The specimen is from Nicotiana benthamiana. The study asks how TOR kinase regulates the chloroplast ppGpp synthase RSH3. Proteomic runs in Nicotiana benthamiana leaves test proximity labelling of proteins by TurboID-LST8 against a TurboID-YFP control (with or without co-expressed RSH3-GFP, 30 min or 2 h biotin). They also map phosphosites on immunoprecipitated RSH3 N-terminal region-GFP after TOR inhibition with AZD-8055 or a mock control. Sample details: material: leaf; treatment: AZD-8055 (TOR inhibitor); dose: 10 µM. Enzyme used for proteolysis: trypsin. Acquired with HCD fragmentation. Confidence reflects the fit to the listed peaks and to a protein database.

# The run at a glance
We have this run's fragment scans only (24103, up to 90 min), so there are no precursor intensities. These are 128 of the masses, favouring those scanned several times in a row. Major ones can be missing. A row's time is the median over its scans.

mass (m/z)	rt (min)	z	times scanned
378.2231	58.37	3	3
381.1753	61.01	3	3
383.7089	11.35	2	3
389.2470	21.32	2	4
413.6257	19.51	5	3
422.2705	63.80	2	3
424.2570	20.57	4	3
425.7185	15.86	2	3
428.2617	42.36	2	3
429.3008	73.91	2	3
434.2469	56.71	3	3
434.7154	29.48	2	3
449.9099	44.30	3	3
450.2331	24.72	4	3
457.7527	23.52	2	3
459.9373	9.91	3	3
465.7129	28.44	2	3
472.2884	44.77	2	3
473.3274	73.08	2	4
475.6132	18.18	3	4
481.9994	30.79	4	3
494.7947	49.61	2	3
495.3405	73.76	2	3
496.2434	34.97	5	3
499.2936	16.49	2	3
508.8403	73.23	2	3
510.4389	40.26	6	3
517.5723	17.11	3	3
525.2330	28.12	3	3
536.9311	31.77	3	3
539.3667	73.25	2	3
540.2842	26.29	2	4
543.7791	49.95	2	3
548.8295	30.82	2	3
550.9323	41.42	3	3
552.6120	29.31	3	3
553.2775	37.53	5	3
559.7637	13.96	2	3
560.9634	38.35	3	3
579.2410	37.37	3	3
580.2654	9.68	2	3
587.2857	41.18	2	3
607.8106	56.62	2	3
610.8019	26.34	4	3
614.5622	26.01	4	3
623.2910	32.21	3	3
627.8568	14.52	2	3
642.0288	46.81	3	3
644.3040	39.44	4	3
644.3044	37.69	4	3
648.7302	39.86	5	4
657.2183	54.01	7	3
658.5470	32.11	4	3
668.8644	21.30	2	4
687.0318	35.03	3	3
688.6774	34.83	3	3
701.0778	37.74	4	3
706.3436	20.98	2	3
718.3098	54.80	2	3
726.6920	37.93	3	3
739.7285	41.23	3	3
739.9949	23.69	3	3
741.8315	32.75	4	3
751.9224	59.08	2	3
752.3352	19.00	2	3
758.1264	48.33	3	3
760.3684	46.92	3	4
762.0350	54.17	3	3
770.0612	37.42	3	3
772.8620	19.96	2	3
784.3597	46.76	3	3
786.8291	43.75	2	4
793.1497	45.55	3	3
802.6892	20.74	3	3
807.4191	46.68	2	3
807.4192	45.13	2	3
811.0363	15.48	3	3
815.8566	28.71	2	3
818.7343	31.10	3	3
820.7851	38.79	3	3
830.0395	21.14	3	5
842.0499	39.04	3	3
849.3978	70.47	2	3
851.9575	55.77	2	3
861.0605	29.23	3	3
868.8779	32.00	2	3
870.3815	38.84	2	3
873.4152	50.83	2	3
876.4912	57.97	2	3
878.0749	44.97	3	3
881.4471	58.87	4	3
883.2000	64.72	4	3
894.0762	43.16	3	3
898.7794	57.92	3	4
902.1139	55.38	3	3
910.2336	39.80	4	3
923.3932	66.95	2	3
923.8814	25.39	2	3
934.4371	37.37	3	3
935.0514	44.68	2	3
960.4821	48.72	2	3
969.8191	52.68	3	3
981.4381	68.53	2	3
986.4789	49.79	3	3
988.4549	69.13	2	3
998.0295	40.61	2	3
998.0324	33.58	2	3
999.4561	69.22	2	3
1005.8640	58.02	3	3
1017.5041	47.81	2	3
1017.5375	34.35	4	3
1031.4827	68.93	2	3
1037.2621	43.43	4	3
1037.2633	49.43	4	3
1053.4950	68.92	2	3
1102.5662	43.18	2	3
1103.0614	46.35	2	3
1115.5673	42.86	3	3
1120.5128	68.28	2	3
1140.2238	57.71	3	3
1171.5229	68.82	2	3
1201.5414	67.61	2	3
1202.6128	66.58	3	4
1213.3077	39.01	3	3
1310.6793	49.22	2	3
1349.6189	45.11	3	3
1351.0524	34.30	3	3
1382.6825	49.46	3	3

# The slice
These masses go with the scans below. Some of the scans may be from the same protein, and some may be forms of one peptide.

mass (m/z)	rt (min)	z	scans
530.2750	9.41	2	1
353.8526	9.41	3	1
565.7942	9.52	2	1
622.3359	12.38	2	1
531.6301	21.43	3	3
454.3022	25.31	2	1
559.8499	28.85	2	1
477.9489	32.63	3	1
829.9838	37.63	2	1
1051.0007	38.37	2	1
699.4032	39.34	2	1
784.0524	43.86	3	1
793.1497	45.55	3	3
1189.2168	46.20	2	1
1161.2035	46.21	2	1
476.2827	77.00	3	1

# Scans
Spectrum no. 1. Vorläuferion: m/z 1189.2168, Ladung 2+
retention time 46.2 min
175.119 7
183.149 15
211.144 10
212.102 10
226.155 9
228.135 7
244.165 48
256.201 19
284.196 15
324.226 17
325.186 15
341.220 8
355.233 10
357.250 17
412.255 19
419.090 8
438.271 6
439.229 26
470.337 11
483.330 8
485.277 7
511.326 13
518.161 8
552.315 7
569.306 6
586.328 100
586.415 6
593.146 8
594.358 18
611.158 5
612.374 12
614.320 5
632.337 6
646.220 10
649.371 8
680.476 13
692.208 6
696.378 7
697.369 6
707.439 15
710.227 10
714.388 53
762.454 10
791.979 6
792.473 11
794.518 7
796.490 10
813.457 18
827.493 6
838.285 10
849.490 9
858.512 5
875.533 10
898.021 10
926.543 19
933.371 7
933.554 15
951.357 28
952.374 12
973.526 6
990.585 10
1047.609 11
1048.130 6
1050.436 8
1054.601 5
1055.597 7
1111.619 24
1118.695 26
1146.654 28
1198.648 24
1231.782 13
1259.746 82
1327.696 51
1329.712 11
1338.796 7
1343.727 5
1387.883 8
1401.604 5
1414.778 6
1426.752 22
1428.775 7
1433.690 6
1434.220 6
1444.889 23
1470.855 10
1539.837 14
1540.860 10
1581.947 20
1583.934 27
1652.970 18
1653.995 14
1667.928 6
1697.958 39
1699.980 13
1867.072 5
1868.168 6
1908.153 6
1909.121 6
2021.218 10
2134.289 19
Fragment assignments: internal LP-28 (183.149) | internal LP (211.144) | internal PN (212.102) | y2-18 (226.155) | internal NI (228.135) | y2 (244.165) | a2 (256.201) | b2 (284.196) | internal LPN (325.186) | internal LAGV (341.220) | b3 (355.233) | y3 (357.250) | b4 (412.255) | internal LPNI (438.271) | internal PNIN (439.229) | y4 (470.337) | a5 (483.330) | b5 (511.326) | b6-18 (594.358) | b6 (612.374) | internal PNINPI (649.371) | y6 (680.476) | b7-18 (707.439) | b16(2+) (792.473) | y7 (794.518) | b8 (796.490) | b17(2+) (849.490) | b18(2+) (898.021) | b9 (933.554) | b10 (990.585) | b11 (1047.609) | y10 (1118.695) | b12 (1146.654) | y11 (1231.782) | b13 (1259.746) | b14-18 (1338.796) | y13 (1387.883) | y14 (1444.889) | b15 (1470.855) | y15 (1581.947) | b16 (1583.934) | y16 (1652.970) | b17 (1697.958) | b20 (2021.218) | b21 (2134.289)
Proposed peptide: [+57.0215]-LLAGVTIAHGGVLPNINPILLPK - 45% / anything else - 55%
Protein: Histone H2A (LOC104218071, A0A1U7VWI1, Nicotiana sylvestris), if the peptide is right

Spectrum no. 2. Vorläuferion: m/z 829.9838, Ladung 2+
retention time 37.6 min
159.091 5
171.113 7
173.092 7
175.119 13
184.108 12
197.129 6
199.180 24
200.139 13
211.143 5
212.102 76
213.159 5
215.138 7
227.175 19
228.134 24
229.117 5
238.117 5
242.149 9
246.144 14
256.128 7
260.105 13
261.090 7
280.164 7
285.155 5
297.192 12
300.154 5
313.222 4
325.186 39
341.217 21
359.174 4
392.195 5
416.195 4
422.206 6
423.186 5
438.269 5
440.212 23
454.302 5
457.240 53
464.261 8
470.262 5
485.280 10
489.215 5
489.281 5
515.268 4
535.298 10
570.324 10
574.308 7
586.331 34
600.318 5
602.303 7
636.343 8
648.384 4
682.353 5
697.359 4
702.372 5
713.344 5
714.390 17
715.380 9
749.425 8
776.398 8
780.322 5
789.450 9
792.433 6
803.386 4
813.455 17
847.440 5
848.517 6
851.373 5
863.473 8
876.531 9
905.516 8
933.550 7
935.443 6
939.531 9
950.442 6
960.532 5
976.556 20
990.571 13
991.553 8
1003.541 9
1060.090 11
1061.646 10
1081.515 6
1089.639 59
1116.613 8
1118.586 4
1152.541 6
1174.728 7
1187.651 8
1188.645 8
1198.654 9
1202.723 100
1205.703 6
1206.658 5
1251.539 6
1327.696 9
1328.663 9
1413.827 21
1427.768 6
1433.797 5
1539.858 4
Fragment assignments: a2 (199.180) | b2 (227.175) | y2-18 (228.134) | y2-17 (229.117) | internal LAG (242.149) | y2 (246.144) | internal LPN (325.186) | internal LAGV (341.217) | internal LPNI (438.269) | y4-17 (440.212) | b5 (454.302) | y4 (457.240) | y5 (570.324) | b9 (876.531) | b10 (933.550) | b11 (990.571) | a12 (1061.646) | b12 (1089.639) | a13 (1174.728) | y12-18 (1187.651) | y12-17 (1188.645) | b13 (1202.723) | b15 (1413.827)
Proposed peptide: LLAGVTIAHGGVLPNIN - 99%
Protein: Histone H2A (LOC104218071, A0A1U7VWI1, Nicotiana sylvestris)

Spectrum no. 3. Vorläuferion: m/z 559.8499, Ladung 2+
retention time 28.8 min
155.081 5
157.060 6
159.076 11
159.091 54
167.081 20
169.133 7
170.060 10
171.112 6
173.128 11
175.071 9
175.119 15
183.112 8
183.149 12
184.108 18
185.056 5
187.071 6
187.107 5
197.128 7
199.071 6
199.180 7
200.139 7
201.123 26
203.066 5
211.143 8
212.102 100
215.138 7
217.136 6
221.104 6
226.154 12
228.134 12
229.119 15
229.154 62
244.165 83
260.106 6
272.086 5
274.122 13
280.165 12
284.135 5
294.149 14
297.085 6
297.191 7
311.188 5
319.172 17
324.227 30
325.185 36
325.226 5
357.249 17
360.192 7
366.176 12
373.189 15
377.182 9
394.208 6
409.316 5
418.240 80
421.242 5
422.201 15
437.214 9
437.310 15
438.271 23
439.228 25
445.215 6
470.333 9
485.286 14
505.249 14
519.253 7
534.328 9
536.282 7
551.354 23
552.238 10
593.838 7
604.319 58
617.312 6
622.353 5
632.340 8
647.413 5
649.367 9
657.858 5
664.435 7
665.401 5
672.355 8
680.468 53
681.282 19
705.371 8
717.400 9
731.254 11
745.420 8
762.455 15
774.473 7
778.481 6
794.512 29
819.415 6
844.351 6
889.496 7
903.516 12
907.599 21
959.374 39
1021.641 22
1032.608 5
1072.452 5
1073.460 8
Fragment assignments: a2 (184.108) | b2 (212.102) | y2-18 (226.154) | y2 (244.165) | a3 (297.191) | internal PIL (324.227) | b3 (325.185) | y3 (357.249) | b4-17 (422.201) | internal PILL (437.310) | internal INPI (438.271) | b4 (439.228) | y4 (470.333) | b5-17 (519.253) | b5 (536.282) | b6-17 (632.340) | b6 (649.367) | y6 (680.468) | b7-17 (745.420) | b7 (762.455) | y7 (794.512) | y8 (907.599) | y9 (1021.641)
Proposed peptide: PNINPILLPK - 99%
Protein: Histone H2A (LOC104218071, A0A1U7VWI1, Nicotiana sylvestris)

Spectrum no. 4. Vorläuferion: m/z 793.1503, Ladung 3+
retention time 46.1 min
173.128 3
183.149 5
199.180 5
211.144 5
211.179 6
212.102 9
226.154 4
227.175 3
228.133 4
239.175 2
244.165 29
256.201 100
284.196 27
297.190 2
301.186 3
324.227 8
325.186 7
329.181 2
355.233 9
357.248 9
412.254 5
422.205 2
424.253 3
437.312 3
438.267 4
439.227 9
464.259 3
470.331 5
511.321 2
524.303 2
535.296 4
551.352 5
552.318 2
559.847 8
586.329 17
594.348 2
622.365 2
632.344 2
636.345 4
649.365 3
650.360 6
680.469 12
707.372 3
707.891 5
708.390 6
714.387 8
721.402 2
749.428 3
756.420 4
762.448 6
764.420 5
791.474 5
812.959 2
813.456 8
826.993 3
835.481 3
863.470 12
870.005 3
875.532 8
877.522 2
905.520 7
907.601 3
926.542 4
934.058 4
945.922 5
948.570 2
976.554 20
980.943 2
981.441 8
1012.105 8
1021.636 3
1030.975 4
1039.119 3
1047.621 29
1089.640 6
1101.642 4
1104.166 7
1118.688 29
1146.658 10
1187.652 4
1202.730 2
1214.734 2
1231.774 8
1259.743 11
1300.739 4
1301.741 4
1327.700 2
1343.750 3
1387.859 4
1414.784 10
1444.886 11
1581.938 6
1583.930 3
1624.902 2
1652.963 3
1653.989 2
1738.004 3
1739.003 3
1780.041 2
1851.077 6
Relative to scan 3, this peptide measures about 1258.74 Da heavier. Recurring here: that scan's y2, y3, y4, y6, y8 and y9. Shifted by that mass: scan 3's b3 to 1583.930 (b16 here).
Fragment assignments: internal LP-28 (183.149) | internal IL-28 (199.180) | internal LP (211.144) | internal PN (212.102) | y2-18 (226.154) | internal IL (227.175) | internal NI (228.133) | y2 (244.165) | a2 (256.201) | b2 (284.196) | internal PIL (324.227) | internal LPN (325.186) | internal AGVT (329.181) | b3 (355.233) | y3 (357.248) | b4 (412.254) | internal VLPN (424.253) | internal PILL (437.312) | internal LPNI (438.267) | internal PNIN (439.227) | y4 (470.331) | b5 (511.321) | b11(2+) (524.303) | y10(2+) (559.847) | internal PNINPI (649.365) | y6 (680.469) | y15(2+) (791.474) | y16(2+) (826.993) | y8 (907.601) | y18(2+) (934.058) | y20(2+) (1012.105) | y9 (1021.636) | y21(2+) (1047.621) | y22(2+) (1104.166) | y10 (1118.688) | b12 (1146.658) | y11 (1231.774) | b13 (1259.743) | y13 (1387.859) | y14 (1444.886) | y15 (1581.938) | b16 (1583.930)
Proposed peptide: [+57.0215]-LLAGVTIAHGGVLPNINPILLPK - 85% / anything else - 15%
Protein: Histone H2A (LOC104218071, A0A1U7VWI1, Nicotiana sylvestris)

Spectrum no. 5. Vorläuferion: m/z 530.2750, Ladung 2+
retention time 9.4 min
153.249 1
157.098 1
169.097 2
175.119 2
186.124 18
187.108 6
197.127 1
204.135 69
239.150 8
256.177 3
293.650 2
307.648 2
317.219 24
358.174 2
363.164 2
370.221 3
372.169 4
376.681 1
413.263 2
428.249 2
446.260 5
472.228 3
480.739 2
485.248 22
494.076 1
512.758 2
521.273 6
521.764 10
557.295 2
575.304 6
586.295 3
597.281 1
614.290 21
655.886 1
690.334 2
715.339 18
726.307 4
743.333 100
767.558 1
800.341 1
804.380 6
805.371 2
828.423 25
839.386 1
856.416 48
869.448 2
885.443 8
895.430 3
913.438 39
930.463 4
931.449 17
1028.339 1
Fragment assignments: y2-18 (186.124) | y2-17 (187.108) | y2 (204.135) | b2-17 (239.150) | b2 (256.177) | b5(2+) (307.648) | y3 (317.219) | b6-18(2+) (363.164) | b3 (370.221) | b6(2+) (372.169) | y4-18 (428.249) | y4 (446.260) | y8-17(2+) (472.228) | y8(2+) (480.739) | b4 (485.248) | parent-18(2+) (521.273) | parent-17(2+) (521.764) | y5-18 (557.295) | y5 (575.304) | a5 (586.295) | b5 (614.290) | y6 (690.334) | a6 (715.339) | b6-17 (726.307) | b6 (743.333) | y7 (804.380) | a7 (828.423) | b7-17 (839.386) | b7 (856.416) | a8 (885.443) | b8-18 (895.430) | b8 (913.438)
Proposed peptide: VRNDEELGK - 99%
Protein: Histone H2A (LOC104218071, A0A1U7VWI1, Nicotiana sylvestris)

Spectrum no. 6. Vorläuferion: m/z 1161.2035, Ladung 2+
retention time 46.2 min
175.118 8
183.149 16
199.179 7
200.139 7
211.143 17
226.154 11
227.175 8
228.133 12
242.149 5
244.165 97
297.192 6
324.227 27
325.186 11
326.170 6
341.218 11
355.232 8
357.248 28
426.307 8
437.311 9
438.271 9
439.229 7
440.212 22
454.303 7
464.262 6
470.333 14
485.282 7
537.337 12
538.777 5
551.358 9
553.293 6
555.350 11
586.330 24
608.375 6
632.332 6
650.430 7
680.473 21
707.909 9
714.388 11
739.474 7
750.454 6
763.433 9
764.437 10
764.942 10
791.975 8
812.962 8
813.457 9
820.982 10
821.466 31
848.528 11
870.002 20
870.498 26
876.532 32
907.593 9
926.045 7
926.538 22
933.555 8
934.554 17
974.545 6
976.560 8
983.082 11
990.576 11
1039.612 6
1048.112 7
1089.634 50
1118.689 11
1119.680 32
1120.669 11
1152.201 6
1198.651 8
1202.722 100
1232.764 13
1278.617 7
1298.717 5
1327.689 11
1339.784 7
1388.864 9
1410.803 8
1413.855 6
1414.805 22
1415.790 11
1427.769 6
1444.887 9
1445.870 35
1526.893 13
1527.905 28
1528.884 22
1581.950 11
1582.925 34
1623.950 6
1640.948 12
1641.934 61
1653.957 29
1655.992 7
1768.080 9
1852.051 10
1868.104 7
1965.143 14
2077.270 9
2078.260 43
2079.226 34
Relative to scan 4, this peptide measures about 56.04 Da lighter. Shared peaks include that scan's y2, y3, y4, y6 and y8. Shifted by that mass: that scan's b16 to 1527.905, y14 to 1388.864 (y13 here).
Fragment assignments: internal LP-28 (183.149) | a2 (199.179) | internal IN-28 (200.139) | internal LP (211.143) | y2-18 (226.154) | b2 (227.175) | internal IN (228.133) | internal LAG (242.149) | y2 (244.165) | internal PIL (324.227) | internal INP (325.186) | internal LPN[+0.9840] (326.170) | internal LAGV (341.218) | b4 (355.232) | y3 (357.248) | a5 (426.307) | internal PILL (437.311) | internal INPI (438.271) | internal PN[+0.9840]IN (440.212) | b5 (454.303) | y4 (470.333) | b6-18 (537.337) | b6 (555.350) | y11-17(2+) (608.375) | b7-18 (650.430) | y6 (680.473) | b15(2+) (707.909) | b8 (739.474) | b16(2+) (764.437) | b16(2+) M+1 (764.942) | y15(2+) (791.975) | b17-17(2+) (812.962) | b17-17(2+) M+1 (813.457) | b17(2+) (821.466) | b18(2+) (870.002) | b18(2+) M+1 (870.498) | b9 (876.532) | y8 (907.593) | y18-17(2+) (926.045) | b19(2+) (926.538) | b10 (933.555) | y18(2+) (934.554) | b20(2+) (983.082) | b11 (990.576) | b21(2+) (1039.612) | y21(2+) (1048.112) | b12 (1089.634) | y10 (1119.680) | parent-18(2+) (1152.201) | b13 (1202.722) | y11 (1232.764) | y13 (1388.864) | b15 (1414.805) | y14 (1445.870) | b16 (1527.905) | y15 (1582.925) | b17-18 (1623.950) | b17 (1641.934) | y16 (1653.957) | b19 (1852.051) | y18 (1868.104) | b20 (1965.143) | b21 (2078.260)
Proposed peptide: LLAGVTIAHGGVLPN[+0.9840]INPILLPK - 98%
Protein: Histone H2A (LOC104218071, A0A1U7VWI1, Nicotiana sylvestris)

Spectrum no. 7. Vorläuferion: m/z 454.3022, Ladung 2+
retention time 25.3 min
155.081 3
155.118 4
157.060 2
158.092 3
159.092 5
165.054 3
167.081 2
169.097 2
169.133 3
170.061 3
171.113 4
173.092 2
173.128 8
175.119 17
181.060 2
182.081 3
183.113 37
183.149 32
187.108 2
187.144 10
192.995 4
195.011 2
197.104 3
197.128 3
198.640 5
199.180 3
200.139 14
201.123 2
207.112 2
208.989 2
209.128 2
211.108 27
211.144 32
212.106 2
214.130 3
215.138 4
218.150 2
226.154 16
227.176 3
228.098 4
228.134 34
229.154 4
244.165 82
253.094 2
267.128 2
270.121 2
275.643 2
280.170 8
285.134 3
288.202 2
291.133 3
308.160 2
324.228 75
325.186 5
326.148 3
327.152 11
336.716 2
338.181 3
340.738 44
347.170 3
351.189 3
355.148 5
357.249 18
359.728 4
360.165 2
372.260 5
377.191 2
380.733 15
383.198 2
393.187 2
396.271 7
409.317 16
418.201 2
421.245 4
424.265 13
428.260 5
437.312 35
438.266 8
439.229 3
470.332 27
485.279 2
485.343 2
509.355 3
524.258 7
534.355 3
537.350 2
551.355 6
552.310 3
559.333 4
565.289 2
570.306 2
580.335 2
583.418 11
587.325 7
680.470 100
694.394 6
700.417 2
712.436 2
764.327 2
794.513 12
Against scan 3, the neutral mass is about 211.10 Da lighter. The peaks in common include that scan's y2, y3, y4, y6 and y7. Moved by the same mass: that scan's b4 to 228.134 (b2 here), b5 to 325.186 (b3 here), b6 to 438.266 (b4 here), b7 to 551.355 (b5 here).
Fragment assignments: internal PI-28 (183.149) | internal IL-28 (199.180) | a2 (200.139) | b2-17 (211.108) | internal PI (211.144) | y2-18 (226.154) | internal IL (227.176) | b2 (228.134) | y2 (244.165) | b3-17 (308.160) | internal PIL (324.228) | b3 (325.186) | y6(2+) (340.738) | y3 (357.249) | b4-17 (421.245) | internal PILL (437.312) | b4 (438.266) | y4 (470.332) | b5 (551.355) | y5 (583.418) | y6 (680.470) | y7 (794.513)
Proposed peptide: INPILLPK - 99%
Protein: Histone H2A (LOC104218071, A0A1U7VWI1, Nicotiana sylvestris)

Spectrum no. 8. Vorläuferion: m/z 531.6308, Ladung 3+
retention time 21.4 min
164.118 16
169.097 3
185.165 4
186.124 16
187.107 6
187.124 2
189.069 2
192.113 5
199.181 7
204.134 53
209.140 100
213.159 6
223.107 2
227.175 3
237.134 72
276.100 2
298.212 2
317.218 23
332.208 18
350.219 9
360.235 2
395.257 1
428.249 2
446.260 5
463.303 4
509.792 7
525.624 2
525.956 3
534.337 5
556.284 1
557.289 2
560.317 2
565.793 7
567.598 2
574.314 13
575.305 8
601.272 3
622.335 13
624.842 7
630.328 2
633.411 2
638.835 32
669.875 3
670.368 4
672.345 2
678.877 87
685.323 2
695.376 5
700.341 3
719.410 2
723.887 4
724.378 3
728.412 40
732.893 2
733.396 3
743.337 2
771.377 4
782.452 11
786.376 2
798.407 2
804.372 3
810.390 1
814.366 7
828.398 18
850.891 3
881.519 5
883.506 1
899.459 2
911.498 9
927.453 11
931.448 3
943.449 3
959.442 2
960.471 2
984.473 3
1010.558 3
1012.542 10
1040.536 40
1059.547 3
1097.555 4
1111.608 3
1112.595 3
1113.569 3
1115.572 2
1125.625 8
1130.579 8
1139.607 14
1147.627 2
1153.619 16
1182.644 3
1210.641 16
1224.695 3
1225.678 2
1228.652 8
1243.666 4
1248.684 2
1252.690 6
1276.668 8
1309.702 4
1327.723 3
Against scan 5, the neutral mass is about 533.34 Da heavier. Recurring here: that scan's y2, y3, y4, y5 and y7. Moved by the same mass, divided by the ion's charge: scan 5's b5 to 1147.627 (b10 here), b5(2+) to 574.314 (b10(2+) here), b6 to 1276.668 (b11 here), b6(2+) to 638.835 (b11(2+) here).
Fragment assignments: internal VL-28 (185.165) | y2-18 (186.124) | y2-17 (187.107) | internal LL-28 (199.181) | y2 (204.134) | a2 (209.140) | internal VL (213.159) | internal LL (227.175) | b2 (237.134) | internal LLA (298.212) | y3 (317.218) | b3-18 (332.208) | b3 (350.219) | b7(2+) (395.257) | y4-18 (428.249) | y4 (446.260) | b4 (463.303) | b9(2+) (509.792) | parent-18(3+) (525.624) | parent-17(3+) (525.956) | b5 (534.337) | y5-18 (557.289) | y10(2+) (565.793) | b10(2+) (574.314) | y5 (575.305) | y11(2+) (622.335) | b11-17(2+) (630.328) | b6 (633.411) | b11(2+) (638.835) | y12-18(2+) (669.875) | y12-17(2+) (670.368) | y12(2+) (678.877) | b12(2+) (695.376) | y13-18(2+) (719.410) | b13(2+) (723.887) | y13(2+) (728.412) | y7 (804.372) | y8-17 (943.449) | y8 (960.471) | y9 (1059.547) | y10 (1130.579) | b10 (1147.627) | y11 (1243.666) | b11 (1276.668)
Proposed peptide: HVLLAVRNDEELGK - 99%
Protein: Histone H2A (LOC104218071, A0A1U7VWI1, Nicotiana sylvestris)

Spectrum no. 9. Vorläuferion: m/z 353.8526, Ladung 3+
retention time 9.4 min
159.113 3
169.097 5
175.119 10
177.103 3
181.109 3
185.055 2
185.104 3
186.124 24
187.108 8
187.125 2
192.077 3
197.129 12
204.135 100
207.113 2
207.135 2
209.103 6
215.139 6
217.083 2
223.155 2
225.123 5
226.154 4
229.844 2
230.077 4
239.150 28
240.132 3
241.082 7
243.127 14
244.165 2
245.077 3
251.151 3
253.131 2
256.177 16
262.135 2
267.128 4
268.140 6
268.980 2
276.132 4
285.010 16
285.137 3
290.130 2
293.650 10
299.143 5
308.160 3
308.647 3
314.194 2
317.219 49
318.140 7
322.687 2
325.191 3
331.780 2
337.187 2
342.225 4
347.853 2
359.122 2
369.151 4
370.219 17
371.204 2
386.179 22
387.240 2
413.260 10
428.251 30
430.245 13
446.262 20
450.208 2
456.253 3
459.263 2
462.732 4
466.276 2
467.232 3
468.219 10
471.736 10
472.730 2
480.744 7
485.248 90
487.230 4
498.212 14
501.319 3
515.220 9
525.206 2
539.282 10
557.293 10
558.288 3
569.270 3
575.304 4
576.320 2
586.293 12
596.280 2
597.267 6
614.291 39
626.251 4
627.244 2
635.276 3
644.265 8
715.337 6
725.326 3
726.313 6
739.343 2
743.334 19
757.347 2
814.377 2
The same neutral mass as scan 5, at another charge and at about the same time. Shared peaks include scan 5's b4, b5, b6, y2, y3, y4, y5 and y8(2+).
Fragment assignments: y3(2+) (159.113) | b3-17(2+) (177.103) | y2-18 (186.124) | y2-17 (187.108) | y2 (204.135) | internal DE-28 (217.083) | internal ND (230.077) | b2-17 (239.150) | b4(2+) (243.127) | internal DE (245.077) | b2 (256.177) | y3 (317.219) | a3 (342.225) | parent-18(3+) (347.853) | internal NDE (359.122) | b3 (370.219) | internal RND (386.179) | y4-18 (428.251) | y4 (446.262) | b4-18 (467.232) | b4-17 (468.219) | y8-18(2+) (471.736) | y8(2+) (480.744) | b4 (485.248) | internal RNDE (515.220) | y5-18 (557.293) | y5 (575.304) | a5 (586.293) | b5-18 (596.280) | b5-17 (597.267) | b5 (614.291) | a6 (715.337) | b6-18 (725.326) | b6-17 (726.313) | b6 (743.334)
Proposed peptide: VRNDEELGK - 99%
Protein: Histone H2A (LOC104218071, A0A1U7VWI1, Nicotiana sylvestris)

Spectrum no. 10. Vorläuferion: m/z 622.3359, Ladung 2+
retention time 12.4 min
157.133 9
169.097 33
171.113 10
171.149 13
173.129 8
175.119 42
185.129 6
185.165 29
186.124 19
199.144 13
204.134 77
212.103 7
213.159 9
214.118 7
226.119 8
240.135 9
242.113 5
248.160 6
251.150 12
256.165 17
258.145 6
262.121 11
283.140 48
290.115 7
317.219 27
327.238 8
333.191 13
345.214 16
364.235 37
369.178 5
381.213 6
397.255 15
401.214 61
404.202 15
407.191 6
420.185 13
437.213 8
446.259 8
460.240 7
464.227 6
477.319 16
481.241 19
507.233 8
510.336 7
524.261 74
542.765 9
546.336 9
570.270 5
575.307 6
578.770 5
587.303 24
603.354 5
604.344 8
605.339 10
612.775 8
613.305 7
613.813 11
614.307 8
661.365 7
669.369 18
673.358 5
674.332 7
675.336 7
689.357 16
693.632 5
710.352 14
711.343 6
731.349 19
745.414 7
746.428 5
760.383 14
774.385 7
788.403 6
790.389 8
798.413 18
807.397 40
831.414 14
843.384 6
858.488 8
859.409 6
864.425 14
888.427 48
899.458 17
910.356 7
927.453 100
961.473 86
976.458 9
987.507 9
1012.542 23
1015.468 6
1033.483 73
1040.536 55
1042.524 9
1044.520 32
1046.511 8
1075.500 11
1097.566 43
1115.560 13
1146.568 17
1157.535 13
Relative to scan 9, the neutral mass is about 184.12 Da heavier. The peaks in common include that scan's y2, y3, y4 and y5. Shifted by that mass: scan 9's b4 to 669.369 (b6 here), b5 to 798.413 (b7 here), b6 to 927.453 (b8 here).
Fragment assignments: a2 (157.133) | b2 (185.129) | y2-18 (186.124) | y2 (204.134) | y3 (317.219) | y4 (446.259) | b8(2+) (464.227) | y5 (575.307) | parent-17(2+) (613.813) | b6 (669.369) | b7 (798.413) | a8 (899.458) | b8 (927.453) | a9 (1012.542) | b9 (1040.536) | y9-17 (1042.524) | b10 (1097.566)
Proposed peptide: LAVRNDEELGK - 99%
Protein: Histone H2A (LOC104218071, A0A1U7VWI1, Nicotiana sylvestris)

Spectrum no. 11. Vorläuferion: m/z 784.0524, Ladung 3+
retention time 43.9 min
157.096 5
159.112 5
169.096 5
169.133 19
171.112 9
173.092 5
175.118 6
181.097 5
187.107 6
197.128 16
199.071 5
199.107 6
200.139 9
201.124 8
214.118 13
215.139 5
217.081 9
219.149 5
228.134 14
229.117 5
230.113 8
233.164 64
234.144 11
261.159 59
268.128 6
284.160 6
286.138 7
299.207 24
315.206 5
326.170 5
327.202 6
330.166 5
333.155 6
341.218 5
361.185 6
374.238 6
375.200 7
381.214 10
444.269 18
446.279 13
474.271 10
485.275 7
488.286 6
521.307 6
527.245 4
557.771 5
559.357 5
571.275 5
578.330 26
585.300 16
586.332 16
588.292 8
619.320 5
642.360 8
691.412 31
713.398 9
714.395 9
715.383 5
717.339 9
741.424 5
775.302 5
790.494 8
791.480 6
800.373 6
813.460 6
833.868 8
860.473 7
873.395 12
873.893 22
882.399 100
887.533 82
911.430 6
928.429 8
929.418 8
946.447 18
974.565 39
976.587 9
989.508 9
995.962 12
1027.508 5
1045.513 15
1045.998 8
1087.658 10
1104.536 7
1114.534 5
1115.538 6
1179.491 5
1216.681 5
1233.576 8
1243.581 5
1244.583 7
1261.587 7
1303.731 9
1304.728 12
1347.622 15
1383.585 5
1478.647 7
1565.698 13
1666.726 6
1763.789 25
Fragment assignments: internal VGG (214.118) | internal GGI (228.134) | a2 (233.164) | y2 (234.144) | b2 (261.159) | internal PTS-18 (268.128) | internal PTS (286.138) | internal VGGI (327.202) | internal FVGG (361.185) | y3 (381.214) | b5 (474.271) | y5 (585.300) | y6 (713.398) | y14(2+) (833.868) | y7 (860.473) | y15-18(2+) (873.395) | y15-17(2+) (873.893) | y15(2+) (882.399) | y8 (989.508) | y18(2+) (995.962) | y9 (1104.536) | y10 (1233.576) | y11 (1347.622) | y12 (1478.647) | y13 (1565.698) | y14 (1666.726) | y15 (1763.789)
Proposed peptide: IFVGGIPTSMNEDEFKGFFSK - 99%
Protein: G-strand specific single-stranded telomere-binding protein 1 (GTBP1, E2F3S8, Nicotiana tabacum)

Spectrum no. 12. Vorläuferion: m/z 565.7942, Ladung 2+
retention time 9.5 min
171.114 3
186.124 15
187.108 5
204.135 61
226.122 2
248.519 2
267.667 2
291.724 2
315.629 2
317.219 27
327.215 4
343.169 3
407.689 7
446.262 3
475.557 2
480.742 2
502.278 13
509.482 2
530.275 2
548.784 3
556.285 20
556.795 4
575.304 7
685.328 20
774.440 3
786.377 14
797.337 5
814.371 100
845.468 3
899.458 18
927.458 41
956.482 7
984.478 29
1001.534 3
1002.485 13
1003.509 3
Compared with scan 9, the neutral mass is about 71.04 Da heavier. Shared peaks include that scan's y2, y3, y4, y5 and y8(2+). Moved by the same mass: that scan's b2 to 327.215 (b3 here), b4 to 556.285 (b5 here), b5 to 685.328 (b6 here), b6 to 814.371 (b7 here).
Fragment assignments: b2 (171.114) | y2-18 (186.124) | y2-17 (187.108) | y2 (204.135) | y3 (317.219) | b3 (327.215) | b6(2+) (343.169) | b7(2+) (407.689) | y4 (446.262) | y8(2+) (480.742) | y9(2+) (530.275) | b5 (556.285) | parent-18(2+) (556.795) | y5 (575.304) | b6 (685.328) | a7 (786.377) | b7-17 (797.337) | b7 (814.371) | a8 (899.458) | b8 (927.458) | a9 (956.482) | b9 (984.478)
Proposed peptide: AVRNDEELGK - 99%
Protein: Histone H2A (LOC104218071, A0A1U7VWI1, Nicotiana sylvestris)

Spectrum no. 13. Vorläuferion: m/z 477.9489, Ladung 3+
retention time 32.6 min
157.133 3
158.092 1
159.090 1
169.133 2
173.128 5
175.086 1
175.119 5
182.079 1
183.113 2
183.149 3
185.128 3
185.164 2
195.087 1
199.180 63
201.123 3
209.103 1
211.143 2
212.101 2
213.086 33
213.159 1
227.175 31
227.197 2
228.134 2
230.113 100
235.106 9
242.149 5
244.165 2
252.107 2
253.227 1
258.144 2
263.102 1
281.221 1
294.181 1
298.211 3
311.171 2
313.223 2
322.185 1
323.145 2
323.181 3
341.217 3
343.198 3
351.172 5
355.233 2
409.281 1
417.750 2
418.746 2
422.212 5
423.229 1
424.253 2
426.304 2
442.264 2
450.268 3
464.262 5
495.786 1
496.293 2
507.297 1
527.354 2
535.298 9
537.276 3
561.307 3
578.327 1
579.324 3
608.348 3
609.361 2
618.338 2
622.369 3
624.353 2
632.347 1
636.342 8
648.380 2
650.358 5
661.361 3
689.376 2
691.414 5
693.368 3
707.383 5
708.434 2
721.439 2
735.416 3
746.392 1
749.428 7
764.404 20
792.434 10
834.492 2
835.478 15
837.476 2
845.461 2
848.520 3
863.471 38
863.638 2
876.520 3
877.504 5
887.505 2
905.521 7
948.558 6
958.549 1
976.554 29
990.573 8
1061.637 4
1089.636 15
Compared with scan 2, the neutral mass is about 227.13 Da lighter. Recurring here: that scan's b2, b9, b11 and b12. Shifted by that mass: scan 2's y4 to 230.113 (y2 here), y5 to 343.198 (y3 here).
Fragment assignments: internal LA-28 (157.133) | internal VT-28 (173.128) | internal VT-18 (183.113) | internal LP-28 (183.149) | internal LA (185.128) | internal VL-28 (185.164) | internal HG (195.087) | a2 (199.180) | internal VT (201.123) | internal AH (209.103) | internal LP (211.143) | y2-18 (212.101) | y2-17 (213.086) | internal VL (213.159) | b2 (227.175) | internal AGV (228.134) | y2 (230.113) | internal LAG (242.149) | internal HGG (252.107) | internal GVT (258.144) | b3 (298.211) | internal IAH (322.185) | internal AHGG (323.145) | internal LAGV (341.217) | y3 (343.198) | b4 (355.233) | y4-18 (424.253) | y4 (442.264) | b11(2+) (495.786) | y7 (693.368) | y8 (764.404) | b9 (876.520) | b11 (990.573) | a12 (1061.637) | b12 (1089.636)
Proposed peptide: LLAGVTIAHGGVLPN - 99%
Protein: Histone H2A (LOC104218071, A0A1U7VWI1, Nicotiana sylvestris)

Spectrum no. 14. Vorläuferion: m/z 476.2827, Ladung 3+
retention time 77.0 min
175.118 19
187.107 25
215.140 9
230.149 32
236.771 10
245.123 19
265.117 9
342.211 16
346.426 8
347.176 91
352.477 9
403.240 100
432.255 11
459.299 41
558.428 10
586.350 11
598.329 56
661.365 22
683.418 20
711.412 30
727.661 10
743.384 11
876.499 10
Fragment assignments: no assignments
Proposed peptide: not identified

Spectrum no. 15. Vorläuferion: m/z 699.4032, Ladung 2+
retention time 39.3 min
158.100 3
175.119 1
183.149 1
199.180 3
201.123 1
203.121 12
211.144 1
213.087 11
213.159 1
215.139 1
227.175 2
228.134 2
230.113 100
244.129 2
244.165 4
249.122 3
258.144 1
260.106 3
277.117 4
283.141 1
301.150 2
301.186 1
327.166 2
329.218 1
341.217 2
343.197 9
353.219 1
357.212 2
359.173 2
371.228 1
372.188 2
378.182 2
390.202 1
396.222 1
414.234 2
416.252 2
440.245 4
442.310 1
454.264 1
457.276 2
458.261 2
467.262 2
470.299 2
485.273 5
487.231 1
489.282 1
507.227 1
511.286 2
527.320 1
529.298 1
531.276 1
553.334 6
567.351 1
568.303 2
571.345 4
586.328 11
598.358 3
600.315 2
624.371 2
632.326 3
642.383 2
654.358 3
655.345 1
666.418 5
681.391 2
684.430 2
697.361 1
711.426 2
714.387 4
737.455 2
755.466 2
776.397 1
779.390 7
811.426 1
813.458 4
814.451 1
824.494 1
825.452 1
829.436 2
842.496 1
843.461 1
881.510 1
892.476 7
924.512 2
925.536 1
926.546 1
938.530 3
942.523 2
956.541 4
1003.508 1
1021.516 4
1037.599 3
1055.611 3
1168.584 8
Fragment assignments: internal LP-28 (183.149) | a2 (199.180) | internal LS (201.123) | internal LP (211.144) | y2-17 (213.087) | internal VL (213.159) | internal TI (215.139) | b2 (227.175) | y2 (230.113) | internal SGV (244.129) | internal LSG (258.144) | internal SGGV (301.150) | y3 (343.197) | b4-18 (353.219) | internal LSGV (357.212) | b4 (371.228) | b5 (470.299) | b6-18 (553.334) | b6 (571.345) | b7-18 (666.418) | b7 (684.430) | y8-17 (697.361) | y8 (714.387) | b8-18 (737.455) | b8 (755.466) | b9-18 (824.494) | b9 (842.496) | b10-18 (881.510) | b11-18 (938.530) | b11 (956.541) | b12-18 (1037.599) | b12 (1055.611)
Proposed peptide: LLSGVTIASGGVLPN - 99%
Protein: a variant or close relative of Histone H2A (LOC104218071, A0A1U7VWI1, Nicotiana sylvestris)

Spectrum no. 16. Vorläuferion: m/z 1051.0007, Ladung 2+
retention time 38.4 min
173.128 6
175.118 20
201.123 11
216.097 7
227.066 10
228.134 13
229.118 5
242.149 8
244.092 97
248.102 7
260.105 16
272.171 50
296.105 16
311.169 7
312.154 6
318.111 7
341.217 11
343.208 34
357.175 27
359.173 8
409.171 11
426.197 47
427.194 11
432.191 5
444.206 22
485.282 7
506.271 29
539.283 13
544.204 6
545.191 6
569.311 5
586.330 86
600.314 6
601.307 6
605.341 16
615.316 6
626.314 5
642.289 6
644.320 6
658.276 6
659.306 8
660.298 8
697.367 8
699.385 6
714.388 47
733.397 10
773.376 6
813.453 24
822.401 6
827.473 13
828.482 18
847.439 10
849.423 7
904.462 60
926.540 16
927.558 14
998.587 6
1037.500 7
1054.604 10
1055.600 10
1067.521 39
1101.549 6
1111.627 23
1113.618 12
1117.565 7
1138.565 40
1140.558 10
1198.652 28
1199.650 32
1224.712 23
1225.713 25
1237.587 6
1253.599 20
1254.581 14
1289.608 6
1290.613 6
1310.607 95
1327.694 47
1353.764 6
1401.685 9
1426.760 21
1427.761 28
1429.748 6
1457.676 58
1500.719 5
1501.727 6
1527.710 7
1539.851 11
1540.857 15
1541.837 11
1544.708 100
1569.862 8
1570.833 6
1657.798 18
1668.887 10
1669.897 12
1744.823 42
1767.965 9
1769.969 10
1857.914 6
Fragment assignments: internal IS-28 (173.128) | y1 (175.118) | internal IS (201.123) | a2 (216.097) | b2-17 (227.066) | internal QV (228.134) | internal QI (242.149) | b2 (244.092) | y2 (272.171) | y3 (343.208) | b3 (357.175) | b4-18 (426.197) | b4 (444.206) | y4 (506.271) | b5-18 (539.283) | y5 (605.341) | b6-18 (626.314) | b6 (644.320) | y6 (733.397) | b7-18 (773.376) | y7 (847.439) | y8 (904.462) | y9 (1067.521) | y10 (1138.565) | y12 (1310.607) | y13 (1457.676) | y14 (1544.708) | y15 (1657.798) | y16 (1744.823) | y17 (1857.914)
Proposed peptide: DQISLSFGDAYGNQVYAPR - 99%
Protein: Embryo-specific protein ATS3B (LOC107772422, A0A1S3Y582, Nicotiana tabacum)

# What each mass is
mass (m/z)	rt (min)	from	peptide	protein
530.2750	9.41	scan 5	VRNDEELGK	Histone H2A (A0A1U7VWI1)
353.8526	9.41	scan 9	VRNDEELGK	Histone H2A (A0A1U7VWI1)
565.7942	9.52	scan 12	AVRNDEELGK	Histone H2A (A0A1U7VWI1)
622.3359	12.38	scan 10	LAVRNDEELGK	Histone H2A (A0A1U7VWI1)
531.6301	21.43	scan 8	HVLLAVRNDEELGK	Histone H2A (A0A1U7VWI1)
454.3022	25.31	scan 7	INPILLPK	Histone H2A (A0A1U7VWI1)
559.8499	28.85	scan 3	PNINPILLPK	Histone H2A (A0A1U7VWI1)
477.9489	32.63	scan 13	LLAGVTIAHGGVLPN	Histone H2A (A0A1U7VWI1)
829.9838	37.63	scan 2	LLAGVTIAHGGVLPNIN	Histone H2A (A0A1U7VWI1)
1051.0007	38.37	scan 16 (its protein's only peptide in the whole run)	DQISLSFGDAYGNQVYAPR	Embryo-specific protein ATS3B (A0A1S3Y582) (rests on one peptide)
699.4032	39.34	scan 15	LLSGVTIASGGVLPN	a variant or close relative of Histone H2A (A0A1U7VWI1)
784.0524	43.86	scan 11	IFVGGIPTSMNEDEFKGFFSK	GTBP1
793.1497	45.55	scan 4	[+57.0215]-LLAGVTIAHGGVLPNINPILLPK	Histone H2A (A0A1U7VWI1)
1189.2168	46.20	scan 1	[+57.0215]-LLAGVTIAHGGVLPNINPILLPK (only a guess)	Histone H2A (A0A1U7VWI1), if the peptide is right
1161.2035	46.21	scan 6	LLAGVTIAHGGVLPN[+0.9840]INPILLPK	Histone H2A (A0A1U7VWI1)
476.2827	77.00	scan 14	not assigned	-

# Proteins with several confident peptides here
- Scans 2, 3, 4, 5, 6, 7, 8, 9, 10, 12, 13 and 15: 10 peptides of Histone H2A (LOC104218071, A0A1U7VWI1, Nicotiana sylvestris) or of its close relatives. Scan 1 may belong here too.